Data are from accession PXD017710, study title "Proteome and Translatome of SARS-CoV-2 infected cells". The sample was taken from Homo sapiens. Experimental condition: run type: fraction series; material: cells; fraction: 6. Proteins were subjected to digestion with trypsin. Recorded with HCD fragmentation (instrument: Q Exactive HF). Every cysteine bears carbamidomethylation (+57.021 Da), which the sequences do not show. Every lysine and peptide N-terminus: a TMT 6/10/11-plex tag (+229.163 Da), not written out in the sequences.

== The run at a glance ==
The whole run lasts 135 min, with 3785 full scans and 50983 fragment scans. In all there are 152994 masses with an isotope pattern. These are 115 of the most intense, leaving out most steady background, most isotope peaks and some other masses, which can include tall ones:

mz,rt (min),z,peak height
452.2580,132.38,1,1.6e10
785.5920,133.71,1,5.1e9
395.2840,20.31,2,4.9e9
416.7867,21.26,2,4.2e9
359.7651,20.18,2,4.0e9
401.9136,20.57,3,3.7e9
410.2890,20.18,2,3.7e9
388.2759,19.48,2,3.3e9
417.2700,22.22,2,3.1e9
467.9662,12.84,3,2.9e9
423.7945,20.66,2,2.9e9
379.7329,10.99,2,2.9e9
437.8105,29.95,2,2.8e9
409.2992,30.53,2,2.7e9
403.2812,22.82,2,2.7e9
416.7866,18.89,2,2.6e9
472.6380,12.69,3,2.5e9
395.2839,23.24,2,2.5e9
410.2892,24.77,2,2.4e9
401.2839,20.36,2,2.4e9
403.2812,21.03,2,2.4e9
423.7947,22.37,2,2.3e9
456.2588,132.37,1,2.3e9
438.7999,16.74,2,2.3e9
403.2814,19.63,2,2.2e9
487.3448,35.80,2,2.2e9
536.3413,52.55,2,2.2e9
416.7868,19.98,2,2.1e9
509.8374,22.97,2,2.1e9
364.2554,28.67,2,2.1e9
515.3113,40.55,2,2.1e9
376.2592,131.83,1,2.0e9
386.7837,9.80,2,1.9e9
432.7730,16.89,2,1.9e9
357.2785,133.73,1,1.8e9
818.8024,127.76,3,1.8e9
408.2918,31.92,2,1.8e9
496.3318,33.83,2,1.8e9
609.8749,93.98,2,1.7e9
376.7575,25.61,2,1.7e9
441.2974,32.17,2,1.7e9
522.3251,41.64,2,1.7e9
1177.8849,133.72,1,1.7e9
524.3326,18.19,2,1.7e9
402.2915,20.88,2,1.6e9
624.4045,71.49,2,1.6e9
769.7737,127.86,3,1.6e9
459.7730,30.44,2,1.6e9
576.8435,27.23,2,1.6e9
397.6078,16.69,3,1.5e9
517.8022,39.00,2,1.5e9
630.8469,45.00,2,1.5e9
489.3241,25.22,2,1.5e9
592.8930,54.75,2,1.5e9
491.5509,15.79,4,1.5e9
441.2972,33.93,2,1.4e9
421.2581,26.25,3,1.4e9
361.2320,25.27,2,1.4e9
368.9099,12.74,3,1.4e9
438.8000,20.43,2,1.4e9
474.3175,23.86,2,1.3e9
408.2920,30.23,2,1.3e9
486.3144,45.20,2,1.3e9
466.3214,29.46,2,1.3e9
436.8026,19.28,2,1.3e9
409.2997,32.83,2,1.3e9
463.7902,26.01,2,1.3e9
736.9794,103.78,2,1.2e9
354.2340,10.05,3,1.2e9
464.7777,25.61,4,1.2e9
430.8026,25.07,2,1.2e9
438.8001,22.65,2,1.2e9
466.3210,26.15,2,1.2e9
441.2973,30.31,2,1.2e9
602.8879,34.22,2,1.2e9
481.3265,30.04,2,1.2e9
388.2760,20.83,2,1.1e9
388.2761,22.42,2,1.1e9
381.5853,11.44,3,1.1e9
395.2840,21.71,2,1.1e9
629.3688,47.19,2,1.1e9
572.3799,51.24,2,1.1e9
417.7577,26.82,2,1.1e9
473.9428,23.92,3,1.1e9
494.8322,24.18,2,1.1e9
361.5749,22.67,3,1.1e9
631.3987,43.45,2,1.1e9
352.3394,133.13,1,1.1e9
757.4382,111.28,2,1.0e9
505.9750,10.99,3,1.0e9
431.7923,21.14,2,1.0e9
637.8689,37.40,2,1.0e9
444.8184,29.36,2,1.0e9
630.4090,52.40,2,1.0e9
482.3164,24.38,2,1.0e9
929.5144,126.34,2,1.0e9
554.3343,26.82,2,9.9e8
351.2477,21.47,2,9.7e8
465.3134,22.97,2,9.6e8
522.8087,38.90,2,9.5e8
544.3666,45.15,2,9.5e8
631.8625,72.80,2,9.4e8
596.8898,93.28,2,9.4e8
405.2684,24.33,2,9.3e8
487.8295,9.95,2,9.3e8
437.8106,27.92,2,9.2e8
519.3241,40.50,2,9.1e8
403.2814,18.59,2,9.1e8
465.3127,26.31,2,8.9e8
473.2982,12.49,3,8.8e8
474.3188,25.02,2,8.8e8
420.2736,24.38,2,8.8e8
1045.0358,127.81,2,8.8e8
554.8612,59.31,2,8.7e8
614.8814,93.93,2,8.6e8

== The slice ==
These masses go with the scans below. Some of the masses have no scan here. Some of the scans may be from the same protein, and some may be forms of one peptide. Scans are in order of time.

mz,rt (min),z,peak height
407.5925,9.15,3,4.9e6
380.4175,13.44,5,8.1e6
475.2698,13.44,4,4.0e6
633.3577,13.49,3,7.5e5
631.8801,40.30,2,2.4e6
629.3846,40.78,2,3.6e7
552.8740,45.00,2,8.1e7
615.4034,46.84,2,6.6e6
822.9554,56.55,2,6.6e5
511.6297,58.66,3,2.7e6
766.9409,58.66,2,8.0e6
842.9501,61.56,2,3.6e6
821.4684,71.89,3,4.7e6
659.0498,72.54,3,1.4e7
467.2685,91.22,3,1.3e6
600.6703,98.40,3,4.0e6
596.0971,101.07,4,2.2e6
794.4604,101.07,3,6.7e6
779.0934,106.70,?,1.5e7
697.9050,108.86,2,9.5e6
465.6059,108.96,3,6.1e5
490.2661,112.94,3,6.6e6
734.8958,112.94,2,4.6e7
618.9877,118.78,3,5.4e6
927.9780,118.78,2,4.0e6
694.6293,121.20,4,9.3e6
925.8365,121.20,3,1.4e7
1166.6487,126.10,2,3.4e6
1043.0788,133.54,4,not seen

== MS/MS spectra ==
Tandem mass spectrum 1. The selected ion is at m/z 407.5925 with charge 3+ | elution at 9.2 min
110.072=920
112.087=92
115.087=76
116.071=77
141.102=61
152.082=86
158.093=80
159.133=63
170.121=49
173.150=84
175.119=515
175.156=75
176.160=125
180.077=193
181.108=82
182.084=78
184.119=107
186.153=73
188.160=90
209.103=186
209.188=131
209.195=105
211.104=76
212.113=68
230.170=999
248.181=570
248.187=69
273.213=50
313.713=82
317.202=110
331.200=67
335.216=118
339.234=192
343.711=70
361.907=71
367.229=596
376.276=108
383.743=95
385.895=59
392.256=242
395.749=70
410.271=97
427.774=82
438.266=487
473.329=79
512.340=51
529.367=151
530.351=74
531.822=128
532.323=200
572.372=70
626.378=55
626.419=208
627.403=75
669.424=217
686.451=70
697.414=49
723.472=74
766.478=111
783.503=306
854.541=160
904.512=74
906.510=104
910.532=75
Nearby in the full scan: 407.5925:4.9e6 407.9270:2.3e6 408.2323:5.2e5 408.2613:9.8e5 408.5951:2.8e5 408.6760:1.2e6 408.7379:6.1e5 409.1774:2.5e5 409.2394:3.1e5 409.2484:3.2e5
Interpretation: HAPPGKR (98%)
Identified fragments:
110.072,immonium H
112.087,immonium R-NH3
158.093,y1-NH3+
175.119,y1+
184.119,b1++
230.170,whole tag
335.216,y4-NH3++
339.234,a1+
367.229,b1+
383.743,y5-NH3++
392.256,y5++
410.271,a2+
427.774,y6++
438.266,b2+
512.340,internal-PGK
572.372,y3-NH3+
669.424,y4-NH3+
686.451,y4+
766.478,y5-NH3+
783.503,y5+
854.541,y6+

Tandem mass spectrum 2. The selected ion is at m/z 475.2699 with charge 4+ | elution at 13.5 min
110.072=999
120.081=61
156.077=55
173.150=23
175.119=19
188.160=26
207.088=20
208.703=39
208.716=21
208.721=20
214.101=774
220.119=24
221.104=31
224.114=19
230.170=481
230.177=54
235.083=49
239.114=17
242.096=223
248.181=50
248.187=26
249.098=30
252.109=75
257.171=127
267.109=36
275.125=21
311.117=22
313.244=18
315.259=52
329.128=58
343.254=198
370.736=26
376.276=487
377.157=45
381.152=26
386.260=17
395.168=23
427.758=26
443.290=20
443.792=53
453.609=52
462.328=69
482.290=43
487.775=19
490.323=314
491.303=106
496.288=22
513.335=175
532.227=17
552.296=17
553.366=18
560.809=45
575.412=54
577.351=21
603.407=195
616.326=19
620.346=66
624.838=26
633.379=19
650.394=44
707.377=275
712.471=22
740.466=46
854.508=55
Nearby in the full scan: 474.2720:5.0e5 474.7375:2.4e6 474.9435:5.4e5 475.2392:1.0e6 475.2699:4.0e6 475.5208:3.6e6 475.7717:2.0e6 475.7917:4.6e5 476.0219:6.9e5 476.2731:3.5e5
Interpretation: LFIHNHEQHHK (99%)
Identified fragments:
110.072,immonium H
120.081,immonium F
224.114,internal-HN-CO
230.170,whole tag
239.114,internal-HE-CO
249.098,internal-HE-H2O
252.109,internal-HN
257.171,y2++
267.109,internal-HE
275.125,internal-HH
315.259,a1+
343.254,b1+
370.736,b4++
376.276,y1+
377.157,internal-HEQ-H2O
381.152,internal-NHE
395.168,internal-HEQ
427.758,b5++
462.328,a2+
487.775,b6-NH3++
490.323,b2+
496.288,b6++
513.335,y2+
532.227,internal-HEQH
552.296,b7-NH3++
560.809,b7++
575.412,a3+
603.407,b3+
616.326,b8-NH3++
624.838,b8++
650.394,y3+
712.471,a4+
740.466,b4+
854.508,b5+

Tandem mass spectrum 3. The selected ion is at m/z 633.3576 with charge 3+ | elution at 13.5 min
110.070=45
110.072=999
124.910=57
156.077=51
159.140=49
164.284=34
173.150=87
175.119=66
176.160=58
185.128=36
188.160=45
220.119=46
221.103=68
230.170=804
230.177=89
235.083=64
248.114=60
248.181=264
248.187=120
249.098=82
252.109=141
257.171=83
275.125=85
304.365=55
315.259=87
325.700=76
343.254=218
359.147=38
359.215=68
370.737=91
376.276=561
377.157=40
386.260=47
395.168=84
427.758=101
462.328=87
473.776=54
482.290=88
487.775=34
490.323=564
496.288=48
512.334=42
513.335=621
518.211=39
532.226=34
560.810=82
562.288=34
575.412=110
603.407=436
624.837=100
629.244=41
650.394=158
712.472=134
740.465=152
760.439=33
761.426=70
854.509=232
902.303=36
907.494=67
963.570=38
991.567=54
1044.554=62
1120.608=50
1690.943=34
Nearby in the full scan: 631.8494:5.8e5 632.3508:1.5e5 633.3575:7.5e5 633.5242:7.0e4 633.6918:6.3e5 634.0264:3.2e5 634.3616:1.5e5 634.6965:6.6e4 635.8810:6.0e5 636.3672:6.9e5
The same neutral mass as scan 2, at another charge and at about the same time. Recurring here: that scan's b5++, b6++, b7++, b8++, y1+, y2+, y2++ and y3+.
Interpretation: LFIHNHEQHHK (99%)
Identified fragments:
110.072,immonium H
230.170,whole tag
252.109,internal-HN
257.171,y2++
275.125,internal-HH
315.259,a1+
325.700,y3++
343.254,b1+
370.737,b4++
376.276,y1+
377.157,internal-HEQ-H2O
395.168,internal-HEQ
427.758,b5++
462.328,a2+
487.775,b6-NH3++
490.323,b2+
496.288,b6++
513.335,y2+
518.211,internal-HNHE
532.226,internal-HEQH
560.810,b7++
575.412,a3+
603.407,b3+
624.837,b8++
650.394,y3+
712.472,a4+
740.465,b4+
760.439,y4-H2O+
761.426,y4-NH3+
854.509,b5+
907.494,y5+
963.570,a6+
991.567,b6+
1044.554,y6+
1120.608,b7+

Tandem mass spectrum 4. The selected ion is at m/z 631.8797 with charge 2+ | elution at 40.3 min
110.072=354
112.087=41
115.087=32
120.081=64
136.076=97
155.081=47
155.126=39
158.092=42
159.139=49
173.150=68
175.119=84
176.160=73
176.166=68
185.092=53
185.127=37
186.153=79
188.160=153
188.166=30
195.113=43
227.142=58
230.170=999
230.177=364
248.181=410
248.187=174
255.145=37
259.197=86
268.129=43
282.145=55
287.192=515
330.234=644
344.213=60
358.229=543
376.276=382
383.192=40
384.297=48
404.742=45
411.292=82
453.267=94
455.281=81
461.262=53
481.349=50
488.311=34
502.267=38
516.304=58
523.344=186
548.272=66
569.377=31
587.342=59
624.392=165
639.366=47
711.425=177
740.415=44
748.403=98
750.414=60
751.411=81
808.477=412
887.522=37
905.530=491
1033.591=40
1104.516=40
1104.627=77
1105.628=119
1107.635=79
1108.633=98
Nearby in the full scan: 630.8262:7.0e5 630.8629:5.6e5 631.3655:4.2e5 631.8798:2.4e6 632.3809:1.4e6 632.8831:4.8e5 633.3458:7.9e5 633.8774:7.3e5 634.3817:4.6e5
Interpretation: GAPPSTFK (99%)
Identified fragments:
120.081,immonium F
185.092,internal-PS
195.113,internal-PP
230.170,whole tag
259.197,a1+
282.145,internal-PPS
287.192,b1+
330.234,a2+
358.229,b2+
376.276,y1+
383.192,internal-PPST
404.742,y5++
453.267,y6++
455.281,b3+
523.344,y2+
624.392,y3+
639.366,b5+
711.425,y4+
740.415,b6+
808.477,y5+
887.522,y6-H2O+
905.530,y6+

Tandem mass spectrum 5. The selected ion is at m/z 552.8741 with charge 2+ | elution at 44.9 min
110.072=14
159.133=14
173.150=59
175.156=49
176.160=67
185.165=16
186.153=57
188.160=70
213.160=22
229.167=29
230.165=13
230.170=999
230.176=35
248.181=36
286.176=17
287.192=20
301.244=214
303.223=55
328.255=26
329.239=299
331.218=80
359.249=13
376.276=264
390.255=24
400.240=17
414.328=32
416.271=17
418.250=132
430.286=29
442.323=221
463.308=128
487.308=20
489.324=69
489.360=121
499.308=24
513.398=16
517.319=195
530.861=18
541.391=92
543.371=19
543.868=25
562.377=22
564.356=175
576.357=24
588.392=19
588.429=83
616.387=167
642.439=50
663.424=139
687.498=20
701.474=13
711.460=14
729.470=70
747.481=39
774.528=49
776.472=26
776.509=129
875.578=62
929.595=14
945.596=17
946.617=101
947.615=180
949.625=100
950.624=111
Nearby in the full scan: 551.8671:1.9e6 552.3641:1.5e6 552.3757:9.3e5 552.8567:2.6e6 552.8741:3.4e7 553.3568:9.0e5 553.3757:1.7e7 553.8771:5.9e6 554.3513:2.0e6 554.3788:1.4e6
Interpretation: unknown

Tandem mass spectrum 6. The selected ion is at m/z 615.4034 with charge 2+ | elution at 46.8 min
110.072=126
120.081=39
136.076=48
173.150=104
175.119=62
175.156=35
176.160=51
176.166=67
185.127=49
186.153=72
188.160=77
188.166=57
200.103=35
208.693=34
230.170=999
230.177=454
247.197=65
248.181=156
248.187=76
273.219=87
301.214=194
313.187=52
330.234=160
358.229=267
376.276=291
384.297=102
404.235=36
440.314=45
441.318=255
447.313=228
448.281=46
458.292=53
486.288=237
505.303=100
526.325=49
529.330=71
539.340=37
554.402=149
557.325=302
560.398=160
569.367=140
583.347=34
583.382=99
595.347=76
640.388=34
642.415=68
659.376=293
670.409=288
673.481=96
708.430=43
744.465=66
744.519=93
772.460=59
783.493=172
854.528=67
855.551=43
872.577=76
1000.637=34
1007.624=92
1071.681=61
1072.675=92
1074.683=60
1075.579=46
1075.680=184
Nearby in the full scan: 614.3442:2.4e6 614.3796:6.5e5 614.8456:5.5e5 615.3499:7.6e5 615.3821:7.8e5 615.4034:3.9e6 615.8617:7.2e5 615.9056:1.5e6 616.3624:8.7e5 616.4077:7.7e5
Interpretation: QQALLAK (99%)
Identified fragments:
230.170,whole tag
313.187,internal-QAL
330.234,a1+
358.229,b1+
376.276,y1+
447.313,y2+
458.292,a2+
486.288,b2+
529.330,a3+
557.325,b3+
560.398,y3+
642.415,a4+
670.409,b4+
673.481,y4+
744.519,y5+
783.493,b5+
854.528,b6+
855.551,y6-NH3+
872.577,y6+

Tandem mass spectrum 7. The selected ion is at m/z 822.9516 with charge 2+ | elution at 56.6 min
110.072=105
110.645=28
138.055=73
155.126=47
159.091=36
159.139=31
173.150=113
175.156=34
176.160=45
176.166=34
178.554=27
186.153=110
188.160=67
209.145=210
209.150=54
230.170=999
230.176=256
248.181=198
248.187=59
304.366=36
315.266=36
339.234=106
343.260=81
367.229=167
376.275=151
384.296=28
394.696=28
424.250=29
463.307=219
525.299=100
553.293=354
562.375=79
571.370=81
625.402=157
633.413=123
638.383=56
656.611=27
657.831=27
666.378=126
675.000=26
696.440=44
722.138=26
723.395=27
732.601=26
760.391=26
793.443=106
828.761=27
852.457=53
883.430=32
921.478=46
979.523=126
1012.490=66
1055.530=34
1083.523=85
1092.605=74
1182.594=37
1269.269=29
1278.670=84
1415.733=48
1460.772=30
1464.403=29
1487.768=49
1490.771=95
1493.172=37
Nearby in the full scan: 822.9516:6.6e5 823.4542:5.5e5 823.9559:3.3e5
Interpretation: HGELWCAVSK (99%)
Identified fragments:
110.072,immonium H
159.091,immonium W
230.170,whole tag
339.234,a1+
367.229,b1+
376.275,y1+
424.250,b2+
463.307,y2+
525.299,a3+
553.293,b3+
562.375,y3+
633.413,y4+
638.383,a4+
666.378,b4+
793.443,y5+
852.457,b5+
979.523,y6+
1012.490,b6+
1055.530,a7+
1083.523,b7+
1092.605,y7+
1182.594,b8+
1278.670,y9+

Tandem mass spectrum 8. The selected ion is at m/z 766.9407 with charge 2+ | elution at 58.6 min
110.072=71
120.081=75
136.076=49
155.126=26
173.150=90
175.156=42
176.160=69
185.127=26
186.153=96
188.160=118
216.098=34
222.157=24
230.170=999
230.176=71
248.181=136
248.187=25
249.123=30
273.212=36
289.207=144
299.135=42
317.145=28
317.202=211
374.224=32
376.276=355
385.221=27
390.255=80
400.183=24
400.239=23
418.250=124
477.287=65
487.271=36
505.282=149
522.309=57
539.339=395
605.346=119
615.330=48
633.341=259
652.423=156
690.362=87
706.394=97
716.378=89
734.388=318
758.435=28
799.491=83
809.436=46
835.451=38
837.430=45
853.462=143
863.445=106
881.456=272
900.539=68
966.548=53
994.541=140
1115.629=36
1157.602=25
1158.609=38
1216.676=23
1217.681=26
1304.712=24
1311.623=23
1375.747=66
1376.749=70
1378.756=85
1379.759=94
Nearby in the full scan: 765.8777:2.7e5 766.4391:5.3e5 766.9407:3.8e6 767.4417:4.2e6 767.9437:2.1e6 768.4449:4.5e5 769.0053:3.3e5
Interpretation: STSQTFIYK (99%)
Identified fragments:
120.081,immonium F
136.076,immonium Y
216.098,internal-SQ
230.170,whole tag
249.123,internal-TF
289.207,a1+
299.135,internal-TSQ-H2O
317.145,internal-TSQ
317.202,b1+
376.276,y1+
390.255,a2+
400.239,b2-H2O+
418.250,b2+
477.287,a3+
487.271,b3-H2O+
505.282,b3+
522.309,y2-NH3+
539.339,y2+
605.346,a4+
615.330,b4-H2O+
633.341,b4+
652.423,y3+
706.394,a5+
716.378,b5-H2O+
734.388,b5+
799.491,y4+
853.462,a6+
863.445,b6-H2O+
881.456,b6+
900.539,y5+
966.548,a7+
994.541,b7+
1115.629,y7+
1157.602,b8+
1216.676,y8+
1217.681,y8+ isotope

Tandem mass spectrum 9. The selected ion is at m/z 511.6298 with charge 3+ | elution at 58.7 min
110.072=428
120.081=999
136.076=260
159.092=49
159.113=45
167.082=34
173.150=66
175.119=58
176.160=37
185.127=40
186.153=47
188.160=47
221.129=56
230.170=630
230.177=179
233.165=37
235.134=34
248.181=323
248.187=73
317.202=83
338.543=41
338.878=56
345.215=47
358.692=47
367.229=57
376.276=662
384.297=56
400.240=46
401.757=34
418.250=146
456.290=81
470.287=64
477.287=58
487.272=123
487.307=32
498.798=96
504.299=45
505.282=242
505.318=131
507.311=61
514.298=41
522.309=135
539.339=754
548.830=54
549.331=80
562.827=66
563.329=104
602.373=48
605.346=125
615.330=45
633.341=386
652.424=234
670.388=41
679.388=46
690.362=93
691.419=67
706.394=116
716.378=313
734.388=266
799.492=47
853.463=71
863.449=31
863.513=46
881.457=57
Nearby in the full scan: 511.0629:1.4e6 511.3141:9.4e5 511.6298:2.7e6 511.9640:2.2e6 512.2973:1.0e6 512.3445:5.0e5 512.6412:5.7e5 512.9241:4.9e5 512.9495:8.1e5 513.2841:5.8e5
The same neutral mass as scan 8, at another charge and at about the same time. Recurring here: that scan's b3+, b4+, b5+, b6+, y1+, y2+, y3+ and y4+.
Interpretation: STSQTFIYK (99%)
Identified fragments:
120.081,immonium F
136.076,immonium Y
230.170,whole tag
317.202,b1+
376.276,y1+
400.240,b2-H2O+
418.250,b2+
477.287,a3+
487.272,b3-H2O+
505.282,b3+
522.309,y2-NH3+
539.339,y2+
605.346,a4+
615.330,b4-H2O+
633.341,b4+
652.424,y3+
706.394,a5+
716.378,b5-H2O+
734.388,b5+
799.492,y4+
853.463,a6+
863.449,b6-H2O+
881.457,b6+

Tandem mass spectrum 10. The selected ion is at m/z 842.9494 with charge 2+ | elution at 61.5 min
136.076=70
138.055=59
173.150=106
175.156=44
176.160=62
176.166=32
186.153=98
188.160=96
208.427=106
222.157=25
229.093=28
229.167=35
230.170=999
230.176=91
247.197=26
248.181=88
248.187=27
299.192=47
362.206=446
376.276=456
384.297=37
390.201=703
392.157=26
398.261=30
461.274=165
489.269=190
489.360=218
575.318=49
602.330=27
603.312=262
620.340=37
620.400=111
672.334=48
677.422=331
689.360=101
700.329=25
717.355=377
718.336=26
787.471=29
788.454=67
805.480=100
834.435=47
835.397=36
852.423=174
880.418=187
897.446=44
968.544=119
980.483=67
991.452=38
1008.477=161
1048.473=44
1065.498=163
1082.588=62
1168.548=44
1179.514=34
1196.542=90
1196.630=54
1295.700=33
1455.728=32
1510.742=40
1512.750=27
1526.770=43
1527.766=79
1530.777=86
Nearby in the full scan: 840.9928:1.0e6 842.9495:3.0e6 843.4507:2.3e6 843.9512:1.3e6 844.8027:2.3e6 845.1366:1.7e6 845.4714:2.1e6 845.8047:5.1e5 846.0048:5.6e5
Interpretation: CVNNYQGMLK (99%)
Identified fragments:
136.076,immonium Y
229.093,internal-NN
230.170,whole tag
362.206,a1+
376.276,y1+
390.201,b1+
392.157,internal-NNY
461.274,a2+
489.269,b2+
489.360,y2+
575.318,a3+
603.312,b3+
620.400,y3+
677.422,y4+
689.360,a4+
700.329,b4-NH3+
717.355,b4+
788.454,y5-NH3+
805.480,y5+
834.435,prec-NH3++
852.423,a5+
880.418,b5+
968.544,y6+
980.483,a6+
991.452,b6-NH3+
1008.477,b6+
1048.473,b7-NH3+
1065.498,b7+
1082.588,y7+
1168.548,a8+
1179.514,b8-NH3+
1196.542,b8+
1196.630,y8+
1295.700,y9+

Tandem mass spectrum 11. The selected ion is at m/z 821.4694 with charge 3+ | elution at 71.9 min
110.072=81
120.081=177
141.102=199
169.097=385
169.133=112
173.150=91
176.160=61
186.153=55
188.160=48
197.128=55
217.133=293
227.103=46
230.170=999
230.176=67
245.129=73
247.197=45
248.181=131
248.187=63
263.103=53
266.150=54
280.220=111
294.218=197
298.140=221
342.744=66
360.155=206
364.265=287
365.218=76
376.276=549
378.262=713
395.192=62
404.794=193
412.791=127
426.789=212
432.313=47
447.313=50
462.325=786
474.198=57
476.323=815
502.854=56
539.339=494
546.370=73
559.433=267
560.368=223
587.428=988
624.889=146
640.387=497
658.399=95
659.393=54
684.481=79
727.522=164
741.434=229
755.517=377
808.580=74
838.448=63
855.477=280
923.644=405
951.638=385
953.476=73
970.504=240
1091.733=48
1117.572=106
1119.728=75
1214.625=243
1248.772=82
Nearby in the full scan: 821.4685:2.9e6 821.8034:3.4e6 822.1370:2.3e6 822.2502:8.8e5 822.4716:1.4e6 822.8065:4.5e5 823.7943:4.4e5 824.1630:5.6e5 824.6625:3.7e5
Interpretation: KPAPVPAEPFDNTTYK (99%)
Identified fragments:
120.081,immonium F
141.102,internal-PA-CO
169.097,internal-PA
169.133,internal-PV-CO
197.128,internal-PV
217.133,internal-PF-CO
227.103,internal-EP
230.170,whole tag
245.129,internal-PF
263.103,internal-FD
266.150,internal-PAP
294.218,b1++
298.140,internal-PAE
342.744,b2++
360.155,internal-PFD
365.218,internal-PAPV
376.276,y1+
378.262,b3++
395.192,internal-PAEP
426.789,b4++
474.198,internal-PFDN
476.323,b5++
539.339,y2+
559.433,a1+
560.368,b7++
587.428,b1+
624.889,b8++
640.387,y3+
684.481,b2+
727.522,a3+
741.434,y4+
755.517,b3+
838.448,y5-NH3+
855.477,y5+
923.644,a5+
951.638,b5+
953.476,y6-NH3+
970.504,y6+
1091.733,a7+
1117.572,y7+
1119.728,b7+
1214.625,y8+
1248.772,b8+

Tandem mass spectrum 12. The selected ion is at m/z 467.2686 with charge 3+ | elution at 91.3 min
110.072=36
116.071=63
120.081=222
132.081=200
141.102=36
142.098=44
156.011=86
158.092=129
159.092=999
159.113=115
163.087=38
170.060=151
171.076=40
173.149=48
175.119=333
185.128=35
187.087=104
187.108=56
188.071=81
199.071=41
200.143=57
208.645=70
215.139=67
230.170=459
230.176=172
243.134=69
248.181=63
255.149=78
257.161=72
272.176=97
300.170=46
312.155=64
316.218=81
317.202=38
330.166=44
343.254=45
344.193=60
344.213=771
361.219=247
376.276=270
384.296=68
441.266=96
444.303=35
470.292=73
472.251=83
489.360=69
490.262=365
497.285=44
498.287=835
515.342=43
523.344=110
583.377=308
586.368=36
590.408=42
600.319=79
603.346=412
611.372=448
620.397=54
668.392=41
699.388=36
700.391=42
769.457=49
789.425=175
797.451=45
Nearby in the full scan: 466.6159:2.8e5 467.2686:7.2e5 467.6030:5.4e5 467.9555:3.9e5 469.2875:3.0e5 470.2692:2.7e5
Interpretation: NPGLWLESVR (99%)
Identified fragments:
158.092,y1-NH3+
159.092,immonium W
159.113,internal-SV-CO
175.119,y1+
187.108,internal-SV
215.139,internal-LE-CO
230.170,whole tag
243.134,internal-LE
257.161,y2-NH3+
272.176,internal-LW-CO
300.170,internal-LW
312.155,internal-LES-H2O
316.218,a1+
330.166,internal-LES
344.193,y3-NH3+
344.213,b1+
361.219,y3+
441.266,b2+
470.292,a3+
472.251,y4-H2O+
490.262,y4+
498.287,b3+
583.377,a4+
603.346,y5+
611.372,b4+
769.457,a5+
789.425,y6+
797.451,b5+

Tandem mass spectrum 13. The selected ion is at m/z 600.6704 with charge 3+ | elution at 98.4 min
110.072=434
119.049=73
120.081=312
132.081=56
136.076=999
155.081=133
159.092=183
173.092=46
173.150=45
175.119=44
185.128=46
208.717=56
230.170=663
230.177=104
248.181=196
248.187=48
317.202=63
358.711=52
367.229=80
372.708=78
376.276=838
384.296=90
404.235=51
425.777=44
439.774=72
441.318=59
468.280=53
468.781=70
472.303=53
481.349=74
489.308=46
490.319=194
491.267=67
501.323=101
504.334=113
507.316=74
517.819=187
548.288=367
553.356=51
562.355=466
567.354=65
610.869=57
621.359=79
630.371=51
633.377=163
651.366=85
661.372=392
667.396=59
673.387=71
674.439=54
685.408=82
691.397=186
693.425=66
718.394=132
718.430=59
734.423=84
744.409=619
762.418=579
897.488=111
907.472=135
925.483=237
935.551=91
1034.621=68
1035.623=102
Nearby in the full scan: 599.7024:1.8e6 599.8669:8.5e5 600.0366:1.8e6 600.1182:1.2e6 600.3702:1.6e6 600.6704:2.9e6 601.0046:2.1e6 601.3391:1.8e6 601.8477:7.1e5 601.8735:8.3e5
Interpretation: SSSGLTYIAEWK (99%)
Identified fragments:
136.076,immonium Y
159.092,immonium W
185.128,internal-IA
230.170,whole tag
317.202,b1+
376.276,y1+
404.235,b2+
491.267,b3+
548.288,b4+
562.355,y2+
633.377,a5+
661.372,b5+
673.387,y3-H2O+
691.397,y3+
734.423,a6+
744.409,b6-H2O+
762.418,b6+
897.488,a7+
907.472,b7-H2O+
925.483,b7+

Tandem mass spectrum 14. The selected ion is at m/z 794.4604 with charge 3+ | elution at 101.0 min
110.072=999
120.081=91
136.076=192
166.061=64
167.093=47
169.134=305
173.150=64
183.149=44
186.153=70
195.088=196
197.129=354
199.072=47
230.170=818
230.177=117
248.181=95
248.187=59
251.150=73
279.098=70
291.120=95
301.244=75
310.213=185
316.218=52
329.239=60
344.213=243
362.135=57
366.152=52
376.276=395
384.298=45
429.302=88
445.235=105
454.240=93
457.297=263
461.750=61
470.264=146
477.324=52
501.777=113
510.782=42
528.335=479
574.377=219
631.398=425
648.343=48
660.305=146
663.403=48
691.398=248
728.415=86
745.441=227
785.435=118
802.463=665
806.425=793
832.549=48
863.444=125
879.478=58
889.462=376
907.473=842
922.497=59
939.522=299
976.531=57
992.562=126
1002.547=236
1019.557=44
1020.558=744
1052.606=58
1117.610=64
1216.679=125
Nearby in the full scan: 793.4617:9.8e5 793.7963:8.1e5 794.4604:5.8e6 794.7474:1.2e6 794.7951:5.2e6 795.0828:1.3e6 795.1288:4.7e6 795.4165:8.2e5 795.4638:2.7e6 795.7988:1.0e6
Interpretation: NLAYDTLPVLIHGNGPTK (99%)
Identified fragments:
110.072,immonium H
136.076,immonium Y
167.093,internal-HG-CO
169.134,internal-PV-CO
195.088,internal-HG
197.129,internal-PV
230.170,whole tag
251.150,internal-IH
279.098,internal-YD
310.213,internal-LPV
316.218,a1+
344.213,b1+
366.152,internal-HGNG
376.276,y1+
429.302,a2+
457.297,b2+
461.750,y7-NH3++
470.264,y7++
477.324,y2+
528.335,b3+
574.377,y3+
631.398,y4+
663.403,a4+
691.398,b4+
728.415,y5-NH3+
745.441,y5+
785.435,y6-NH3+
802.463,y6+
806.425,b5+
879.478,a6+
889.462,b6-H2O+
907.473,b6+
922.497,y7-NH3+
939.522,y7+
992.562,a7+
1002.547,b7-H2O+
1020.558,b7+
1052.606,y8+
1117.610,b8+
1216.679,b9+

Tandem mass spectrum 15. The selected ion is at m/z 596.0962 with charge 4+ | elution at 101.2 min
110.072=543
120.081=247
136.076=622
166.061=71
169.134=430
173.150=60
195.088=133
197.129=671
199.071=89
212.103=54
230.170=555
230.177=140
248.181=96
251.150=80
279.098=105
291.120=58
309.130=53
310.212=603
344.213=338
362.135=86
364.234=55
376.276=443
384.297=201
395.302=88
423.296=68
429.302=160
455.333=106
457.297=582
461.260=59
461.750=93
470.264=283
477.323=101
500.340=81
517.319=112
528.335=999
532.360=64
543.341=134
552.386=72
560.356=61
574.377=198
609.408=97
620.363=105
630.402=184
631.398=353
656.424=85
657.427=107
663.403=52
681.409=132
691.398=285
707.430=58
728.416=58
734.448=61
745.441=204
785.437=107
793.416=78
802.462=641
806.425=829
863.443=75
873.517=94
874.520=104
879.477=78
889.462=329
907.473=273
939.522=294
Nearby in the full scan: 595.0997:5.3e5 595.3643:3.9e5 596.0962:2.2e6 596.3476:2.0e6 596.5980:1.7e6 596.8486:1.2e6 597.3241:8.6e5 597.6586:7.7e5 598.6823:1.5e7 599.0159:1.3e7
The same neutral mass as scan 14, at another charge and at about the same time. The peaks in common include that scan's y1+, y2+, y3+, y4+, y5+, y6+, y7+ and y7++.
Interpretation: NLAYDTLPVLIHGNGPTK (99%)
Identified fragments:
110.072,immonium H
136.076,immonium Y
169.134,internal-PV-CO
195.088,internal-HG
197.129,internal-PV
230.170,whole tag
251.150,internal-IH
279.098,internal-YD
309.130,internal-HGN
310.212,internal-LPV
344.213,b1+
364.234,internal-LIH
376.276,y1+
423.296,internal-LPVL
429.302,a2+
457.297,b2+
461.260,y7-H2O++
461.750,y7-NH3++
470.264,y7++
477.323,y2+
500.340,a3+
528.335,b3+
560.356,internal-PVLIH
574.377,y3+
631.398,y4+
663.403,a4+
681.409,y11++
691.398,b4+
728.416,y5-NH3+
745.441,y5+
785.437,y6-NH3+
802.462,y6+
806.425,b5+
879.477,a6+
889.462,b6-H2O+
907.473,b6+
939.522,y7+

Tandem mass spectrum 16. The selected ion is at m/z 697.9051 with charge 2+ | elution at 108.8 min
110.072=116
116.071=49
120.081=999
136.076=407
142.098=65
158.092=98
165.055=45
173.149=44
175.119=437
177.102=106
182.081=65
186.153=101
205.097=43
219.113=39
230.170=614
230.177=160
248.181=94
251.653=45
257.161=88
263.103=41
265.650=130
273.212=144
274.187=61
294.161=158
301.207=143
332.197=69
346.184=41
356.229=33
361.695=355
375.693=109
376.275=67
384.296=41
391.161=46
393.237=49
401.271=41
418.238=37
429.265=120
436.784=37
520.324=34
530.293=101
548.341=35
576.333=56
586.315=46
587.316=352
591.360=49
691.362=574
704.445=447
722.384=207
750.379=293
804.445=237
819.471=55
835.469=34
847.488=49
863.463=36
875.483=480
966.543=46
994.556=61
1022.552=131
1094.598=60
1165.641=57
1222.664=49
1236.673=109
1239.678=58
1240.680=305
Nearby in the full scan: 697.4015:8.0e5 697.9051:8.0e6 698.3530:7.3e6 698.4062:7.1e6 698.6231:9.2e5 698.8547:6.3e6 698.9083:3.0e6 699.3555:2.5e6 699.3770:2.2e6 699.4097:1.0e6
Interpretation: AQFDLAFVVR (99%)
Identified fragments:
120.081,immonium F
158.092,y1-NH3+
175.119,y1+
219.113,internal-AF
230.170,whole tag
257.161,y2-NH3+
263.103,internal-FD
273.212,a1+
274.187,y2+
301.207,b1+
332.197,internal-LAF
356.229,y3-NH3+
391.161,internal-QFD
401.271,a2+
429.265,b2+
520.324,y4+
548.341,a3+
576.333,b3+
591.360,y5+
691.362,b4+
704.445,y6+
804.445,b5+
819.471,y7+
847.488,a6+
875.483,b6+
966.543,y8+
994.556,a7+
1022.552,b7+
1094.598,y9+

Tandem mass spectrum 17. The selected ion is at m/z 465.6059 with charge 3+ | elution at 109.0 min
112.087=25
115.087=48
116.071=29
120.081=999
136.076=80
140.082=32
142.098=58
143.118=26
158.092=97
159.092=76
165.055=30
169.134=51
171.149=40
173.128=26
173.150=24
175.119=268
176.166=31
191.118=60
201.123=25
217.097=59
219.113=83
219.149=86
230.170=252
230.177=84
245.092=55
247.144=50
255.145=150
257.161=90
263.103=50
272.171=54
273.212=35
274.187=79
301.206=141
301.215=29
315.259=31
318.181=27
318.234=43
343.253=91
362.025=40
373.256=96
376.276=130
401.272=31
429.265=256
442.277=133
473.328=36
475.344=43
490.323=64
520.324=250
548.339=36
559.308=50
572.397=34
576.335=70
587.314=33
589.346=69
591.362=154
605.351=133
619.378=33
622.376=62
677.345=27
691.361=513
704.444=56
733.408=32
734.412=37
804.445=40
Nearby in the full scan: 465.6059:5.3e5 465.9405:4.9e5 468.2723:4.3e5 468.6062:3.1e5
Same neutral mass as scan 16, at another charge and at about the same time. Shared peaks include that scan's b3+, b4+, b5+, y1+, y2+, y4+, y5+ and y6+.
Interpretation: AQFDLAFVVR (99%)
Identified fragments:
112.087,immonium R-NH3
120.081,immonium F
158.092,y1-NH3+
175.119,y1+
191.118,internal-AF-CO
219.113,internal-AF
219.149,internal-FV-CO
230.170,whole tag
247.144,internal-FV
257.161,y2-NH3+
263.103,internal-FD
273.212,a1+
274.187,y2+
301.206,b1+
318.181,internal-AFV
373.256,y3+
401.272,a2+
429.265,b2+
520.324,y4+
548.339,a3+
559.308,b3-NH3+
576.335,b3+
591.362,y5+
691.361,b4+
704.444,y6+
804.445,b5+

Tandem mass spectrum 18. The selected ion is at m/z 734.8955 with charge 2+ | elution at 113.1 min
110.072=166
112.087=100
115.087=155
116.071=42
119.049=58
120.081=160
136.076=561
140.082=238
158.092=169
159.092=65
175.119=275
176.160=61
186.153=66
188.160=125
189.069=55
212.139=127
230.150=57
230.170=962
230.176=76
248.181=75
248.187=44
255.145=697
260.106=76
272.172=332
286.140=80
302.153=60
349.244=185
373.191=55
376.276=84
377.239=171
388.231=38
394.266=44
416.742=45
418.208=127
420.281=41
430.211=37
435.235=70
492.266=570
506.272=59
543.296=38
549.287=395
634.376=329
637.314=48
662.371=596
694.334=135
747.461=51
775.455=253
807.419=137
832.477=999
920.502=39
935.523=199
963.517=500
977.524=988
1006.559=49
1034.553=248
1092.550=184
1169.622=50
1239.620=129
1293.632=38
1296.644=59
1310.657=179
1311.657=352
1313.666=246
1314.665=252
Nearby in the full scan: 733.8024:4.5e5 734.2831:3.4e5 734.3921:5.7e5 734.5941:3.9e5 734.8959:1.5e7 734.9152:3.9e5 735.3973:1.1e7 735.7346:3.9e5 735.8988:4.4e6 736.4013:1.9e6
Interpretation: FDGILGMAYPR (99%)
Identified fragments:
112.087,immonium R-NH3
120.081,immonium F
136.076,immonium Y
158.092,y1-NH3+
175.119,y1+
189.069,internal-GM
230.170,whole tag
255.145,y2-NH3+
260.106,internal-GMA
272.172,y2+
286.140,internal-DGI
302.153,internal-LGM
349.244,a1+
373.191,internal-LGMA
377.239,b1+
418.208,y3-NH3+
435.235,y3+
492.266,b2+
506.272,y4+
549.287,b3+
634.376,a4+
637.314,y5+
662.371,b4+
694.334,y6+
747.461,a5+
775.455,b5+
807.419,y7+
832.477,b6+
920.502,y8+
935.523,a7+
963.517,b7+
977.524,y9+
1006.559,a8+
1034.553,b8+
1092.550,y10+

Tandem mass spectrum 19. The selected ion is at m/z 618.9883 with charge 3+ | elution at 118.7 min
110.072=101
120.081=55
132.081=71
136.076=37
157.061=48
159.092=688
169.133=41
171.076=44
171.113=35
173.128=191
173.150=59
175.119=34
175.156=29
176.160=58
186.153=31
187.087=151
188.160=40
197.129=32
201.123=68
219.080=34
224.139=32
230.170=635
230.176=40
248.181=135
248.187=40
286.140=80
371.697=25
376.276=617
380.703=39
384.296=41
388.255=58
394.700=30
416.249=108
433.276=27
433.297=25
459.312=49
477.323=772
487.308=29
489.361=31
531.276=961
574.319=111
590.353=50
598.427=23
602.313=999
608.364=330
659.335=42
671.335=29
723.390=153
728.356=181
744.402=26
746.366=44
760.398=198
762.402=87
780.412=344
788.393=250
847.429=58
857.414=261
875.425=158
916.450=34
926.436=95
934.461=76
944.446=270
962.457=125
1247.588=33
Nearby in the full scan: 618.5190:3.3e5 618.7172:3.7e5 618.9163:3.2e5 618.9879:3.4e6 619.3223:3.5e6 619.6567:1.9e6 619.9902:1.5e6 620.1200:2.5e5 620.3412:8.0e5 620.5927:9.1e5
Interpretation: WDAWSSLGDMTK (99%)
Identified fragments:
159.092,immonium W
171.113,internal-LG
173.128,internal-SL-CO
201.123,internal-SL
230.170,whole tag
286.140,internal-LGD
376.276,y1+
388.255,a1+
416.249,b1+
459.312,y2-H2O+
477.323,y2+
531.276,b2+
574.319,a3+
590.353,y3-H2O+
602.313,b3+
608.364,y3+
723.390,y4+
760.398,a4+
762.402,y5-H2O+
780.412,y5+
788.393,b4+
847.429,a5+
857.414,b5-H2O+
875.425,b5+
934.461,a6+
944.446,b6-H2O+
962.457,b6+
1247.588,b9+

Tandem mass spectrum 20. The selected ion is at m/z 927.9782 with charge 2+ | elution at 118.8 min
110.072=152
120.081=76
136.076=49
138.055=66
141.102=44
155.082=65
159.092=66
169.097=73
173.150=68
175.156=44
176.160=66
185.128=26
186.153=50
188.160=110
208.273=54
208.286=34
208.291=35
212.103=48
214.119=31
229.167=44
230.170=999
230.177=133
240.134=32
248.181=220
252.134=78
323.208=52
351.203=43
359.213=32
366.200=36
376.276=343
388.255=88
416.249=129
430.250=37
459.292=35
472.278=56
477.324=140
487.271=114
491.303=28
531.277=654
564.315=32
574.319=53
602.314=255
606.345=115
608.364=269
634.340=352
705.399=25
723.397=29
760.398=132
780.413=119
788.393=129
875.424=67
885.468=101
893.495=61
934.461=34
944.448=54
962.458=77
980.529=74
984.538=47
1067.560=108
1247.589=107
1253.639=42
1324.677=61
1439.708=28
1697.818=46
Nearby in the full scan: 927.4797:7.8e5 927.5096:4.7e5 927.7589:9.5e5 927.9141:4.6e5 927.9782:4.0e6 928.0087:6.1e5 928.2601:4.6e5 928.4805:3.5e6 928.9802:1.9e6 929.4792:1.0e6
The same neutral mass as scan 19, in a different charge state and at about the same time. Recurring here: scan 19's b5+, b6+, b9+, y1+, y2+, y3+, y4+ and y5+.
Interpretation: WDAWSSLGDMTK (99%)
Identified fragments:
159.092,immonium W
230.170,whole tag
376.276,y1+
388.255,a1+
416.249,b1+
477.324,y2+
531.277,b2+
574.319,a3+
602.314,b3+
608.364,y3+
723.397,y4+
760.398,a4+
780.413,y5+
788.393,b4+
875.424,b5+
893.495,y6+
934.461,a6+
944.448,b6-H2O+
962.458,b6+
980.529,y7+
1067.560,y8+
1247.589,b9+
1253.639,y9+
1324.677,y10+
1439.708,y11+

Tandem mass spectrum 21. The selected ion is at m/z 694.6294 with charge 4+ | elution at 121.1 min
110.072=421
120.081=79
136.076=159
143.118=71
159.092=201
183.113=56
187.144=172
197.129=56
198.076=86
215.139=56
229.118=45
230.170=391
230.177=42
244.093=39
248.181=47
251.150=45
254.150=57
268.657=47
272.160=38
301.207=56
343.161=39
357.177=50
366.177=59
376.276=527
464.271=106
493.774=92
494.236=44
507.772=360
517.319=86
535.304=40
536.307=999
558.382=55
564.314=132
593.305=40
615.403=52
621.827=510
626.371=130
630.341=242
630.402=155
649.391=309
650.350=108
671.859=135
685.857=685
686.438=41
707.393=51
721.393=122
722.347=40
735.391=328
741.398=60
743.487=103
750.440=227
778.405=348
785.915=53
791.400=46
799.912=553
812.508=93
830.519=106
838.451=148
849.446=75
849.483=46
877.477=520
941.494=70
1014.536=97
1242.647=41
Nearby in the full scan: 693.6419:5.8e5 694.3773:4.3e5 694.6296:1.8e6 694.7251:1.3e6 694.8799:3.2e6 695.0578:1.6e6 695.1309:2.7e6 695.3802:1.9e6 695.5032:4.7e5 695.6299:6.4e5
Interpretation: AYWQVHLDQVEVASGLTLCK (99%)
Identified fragments:
110.072,immonium H
136.076,immonium Y
159.092,immonium W
187.144,internal-LT-CO
197.129,internal-LT-H2O
215.139,internal-LT
229.118,internal-LD
230.170,whole tag
244.093,internal-DQ
251.150,internal-HL
254.150,internal-GLT-H2O
268.657,y2++
272.160,internal-GLT
301.207,b1+
343.161,internal-DQV
357.177,internal-LDQ
366.177,internal-HLD
376.276,y1+
464.271,b2+
494.236,internal-HLDQ
507.772,b6++
536.307,y2+
564.314,b7++
621.827,b8++
649.391,y3+
650.350,b3+
685.857,b9++
735.391,b10++
750.440,y4+
778.405,b4+
791.400,b11-NH3++
799.912,b11++
849.446,b12++
849.483,a5+
877.477,b5+
941.494,y15-NH3++
1014.536,b6+
1242.647,b8+

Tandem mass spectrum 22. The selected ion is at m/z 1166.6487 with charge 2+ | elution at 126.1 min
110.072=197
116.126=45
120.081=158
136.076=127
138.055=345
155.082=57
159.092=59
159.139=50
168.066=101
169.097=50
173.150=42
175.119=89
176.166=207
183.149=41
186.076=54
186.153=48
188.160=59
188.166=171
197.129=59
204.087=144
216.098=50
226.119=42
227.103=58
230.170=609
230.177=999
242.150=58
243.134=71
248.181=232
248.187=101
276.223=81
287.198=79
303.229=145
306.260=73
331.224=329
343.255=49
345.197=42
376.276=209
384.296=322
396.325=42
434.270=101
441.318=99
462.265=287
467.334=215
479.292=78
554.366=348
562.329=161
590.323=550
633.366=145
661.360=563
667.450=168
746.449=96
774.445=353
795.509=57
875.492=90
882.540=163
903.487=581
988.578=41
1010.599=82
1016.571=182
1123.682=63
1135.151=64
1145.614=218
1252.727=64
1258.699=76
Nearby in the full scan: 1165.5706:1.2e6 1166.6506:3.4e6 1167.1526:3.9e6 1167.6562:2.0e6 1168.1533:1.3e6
Interpretation: unassigned

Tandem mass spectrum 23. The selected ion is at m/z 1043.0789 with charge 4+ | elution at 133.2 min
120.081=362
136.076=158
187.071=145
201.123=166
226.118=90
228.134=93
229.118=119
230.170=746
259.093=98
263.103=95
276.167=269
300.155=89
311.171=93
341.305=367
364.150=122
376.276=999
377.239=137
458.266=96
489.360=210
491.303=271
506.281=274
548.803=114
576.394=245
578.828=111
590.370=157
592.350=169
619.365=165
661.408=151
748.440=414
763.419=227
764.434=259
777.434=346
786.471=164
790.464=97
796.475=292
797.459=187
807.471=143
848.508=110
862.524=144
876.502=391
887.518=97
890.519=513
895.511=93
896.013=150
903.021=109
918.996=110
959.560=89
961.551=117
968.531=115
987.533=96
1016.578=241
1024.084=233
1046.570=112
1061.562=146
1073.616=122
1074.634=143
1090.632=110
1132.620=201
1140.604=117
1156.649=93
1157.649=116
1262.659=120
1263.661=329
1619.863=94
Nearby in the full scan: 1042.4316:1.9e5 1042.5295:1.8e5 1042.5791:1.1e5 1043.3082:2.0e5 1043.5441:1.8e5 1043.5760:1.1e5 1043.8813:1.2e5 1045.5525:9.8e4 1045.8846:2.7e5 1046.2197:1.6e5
Interpretation: no confident match

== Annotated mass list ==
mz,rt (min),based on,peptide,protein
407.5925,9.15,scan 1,HAPPGKR,PRPF6
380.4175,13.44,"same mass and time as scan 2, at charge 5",LFIHNHEQHHK,PLOD1
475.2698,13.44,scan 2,LFIHNHEQHHK,PLOD1
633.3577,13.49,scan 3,LFIHNHEQHHK,PLOD1
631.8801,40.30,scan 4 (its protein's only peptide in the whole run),GAPPSTFK,ERBB2 (rests on one peptide)
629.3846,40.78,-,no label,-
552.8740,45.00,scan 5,no label,-
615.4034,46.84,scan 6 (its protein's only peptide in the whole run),QQALLAK,DNAJC2 (rests on one peptide)
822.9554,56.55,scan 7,HGELWCAVSK,PRPF6
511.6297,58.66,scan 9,STSQTFIYK,KDM1A
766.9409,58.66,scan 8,STSQTFIYK,KDM1A
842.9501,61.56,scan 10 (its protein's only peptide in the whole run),CVNNYQGMLK,TIPRL (rests on one peptide)
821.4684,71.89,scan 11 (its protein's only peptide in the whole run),KPAPVPAEPFDNTTYK,NDUFV3 (rests on one peptide)
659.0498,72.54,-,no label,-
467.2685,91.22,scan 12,NPGLWLESVR,PRPF6
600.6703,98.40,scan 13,SSSGLTYIAEWK,MAN1A1
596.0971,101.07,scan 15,NLAYDTLPVLIHGNGPTK,PLOD1
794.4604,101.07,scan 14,NLAYDTLPVLIHGNGPTK,PLOD1
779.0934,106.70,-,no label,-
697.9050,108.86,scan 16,AQFDLAFVVR,PLOD1
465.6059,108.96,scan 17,AQFDLAFVVR,PLOD1
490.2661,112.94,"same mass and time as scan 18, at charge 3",FDGILGMAYPR,CTSD
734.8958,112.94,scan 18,FDGILGMAYPR,CTSD
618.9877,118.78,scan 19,WDAWSSLGDMTK,ACBD5
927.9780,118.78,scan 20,WDAWSSLGDMTK,ACBD5
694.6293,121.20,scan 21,AYWQVHLDQVEVASGLTLCK,CTSD
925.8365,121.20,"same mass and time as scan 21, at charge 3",AYWQVHLDQVEVASGLTLCK,CTSD
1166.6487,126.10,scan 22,no label,-
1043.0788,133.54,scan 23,no label,-

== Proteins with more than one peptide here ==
- Scans 1, 7 and 12: 3 peptides of Pre-mRNA-processing factor 6 (PRPF6, O94906). These scans cover residues 48-54, 776-785 and 908-917 of its 941 residues.
- Scans 2, 3, 14, 15, 16 and 17: 3 peptides of Procollagen-lysine,2-oxoglutarate 5-dioxygenase 1 (PLOD1, Q02809). These scans cover residues 230-247, 320-330 and 635-644 of its 727 residues.
- Scans 18 and 21: 2 peptides of Cathepsin D (CTSD, P07339). These scans cover residues 195-205 and 268-287 of its 412 residues.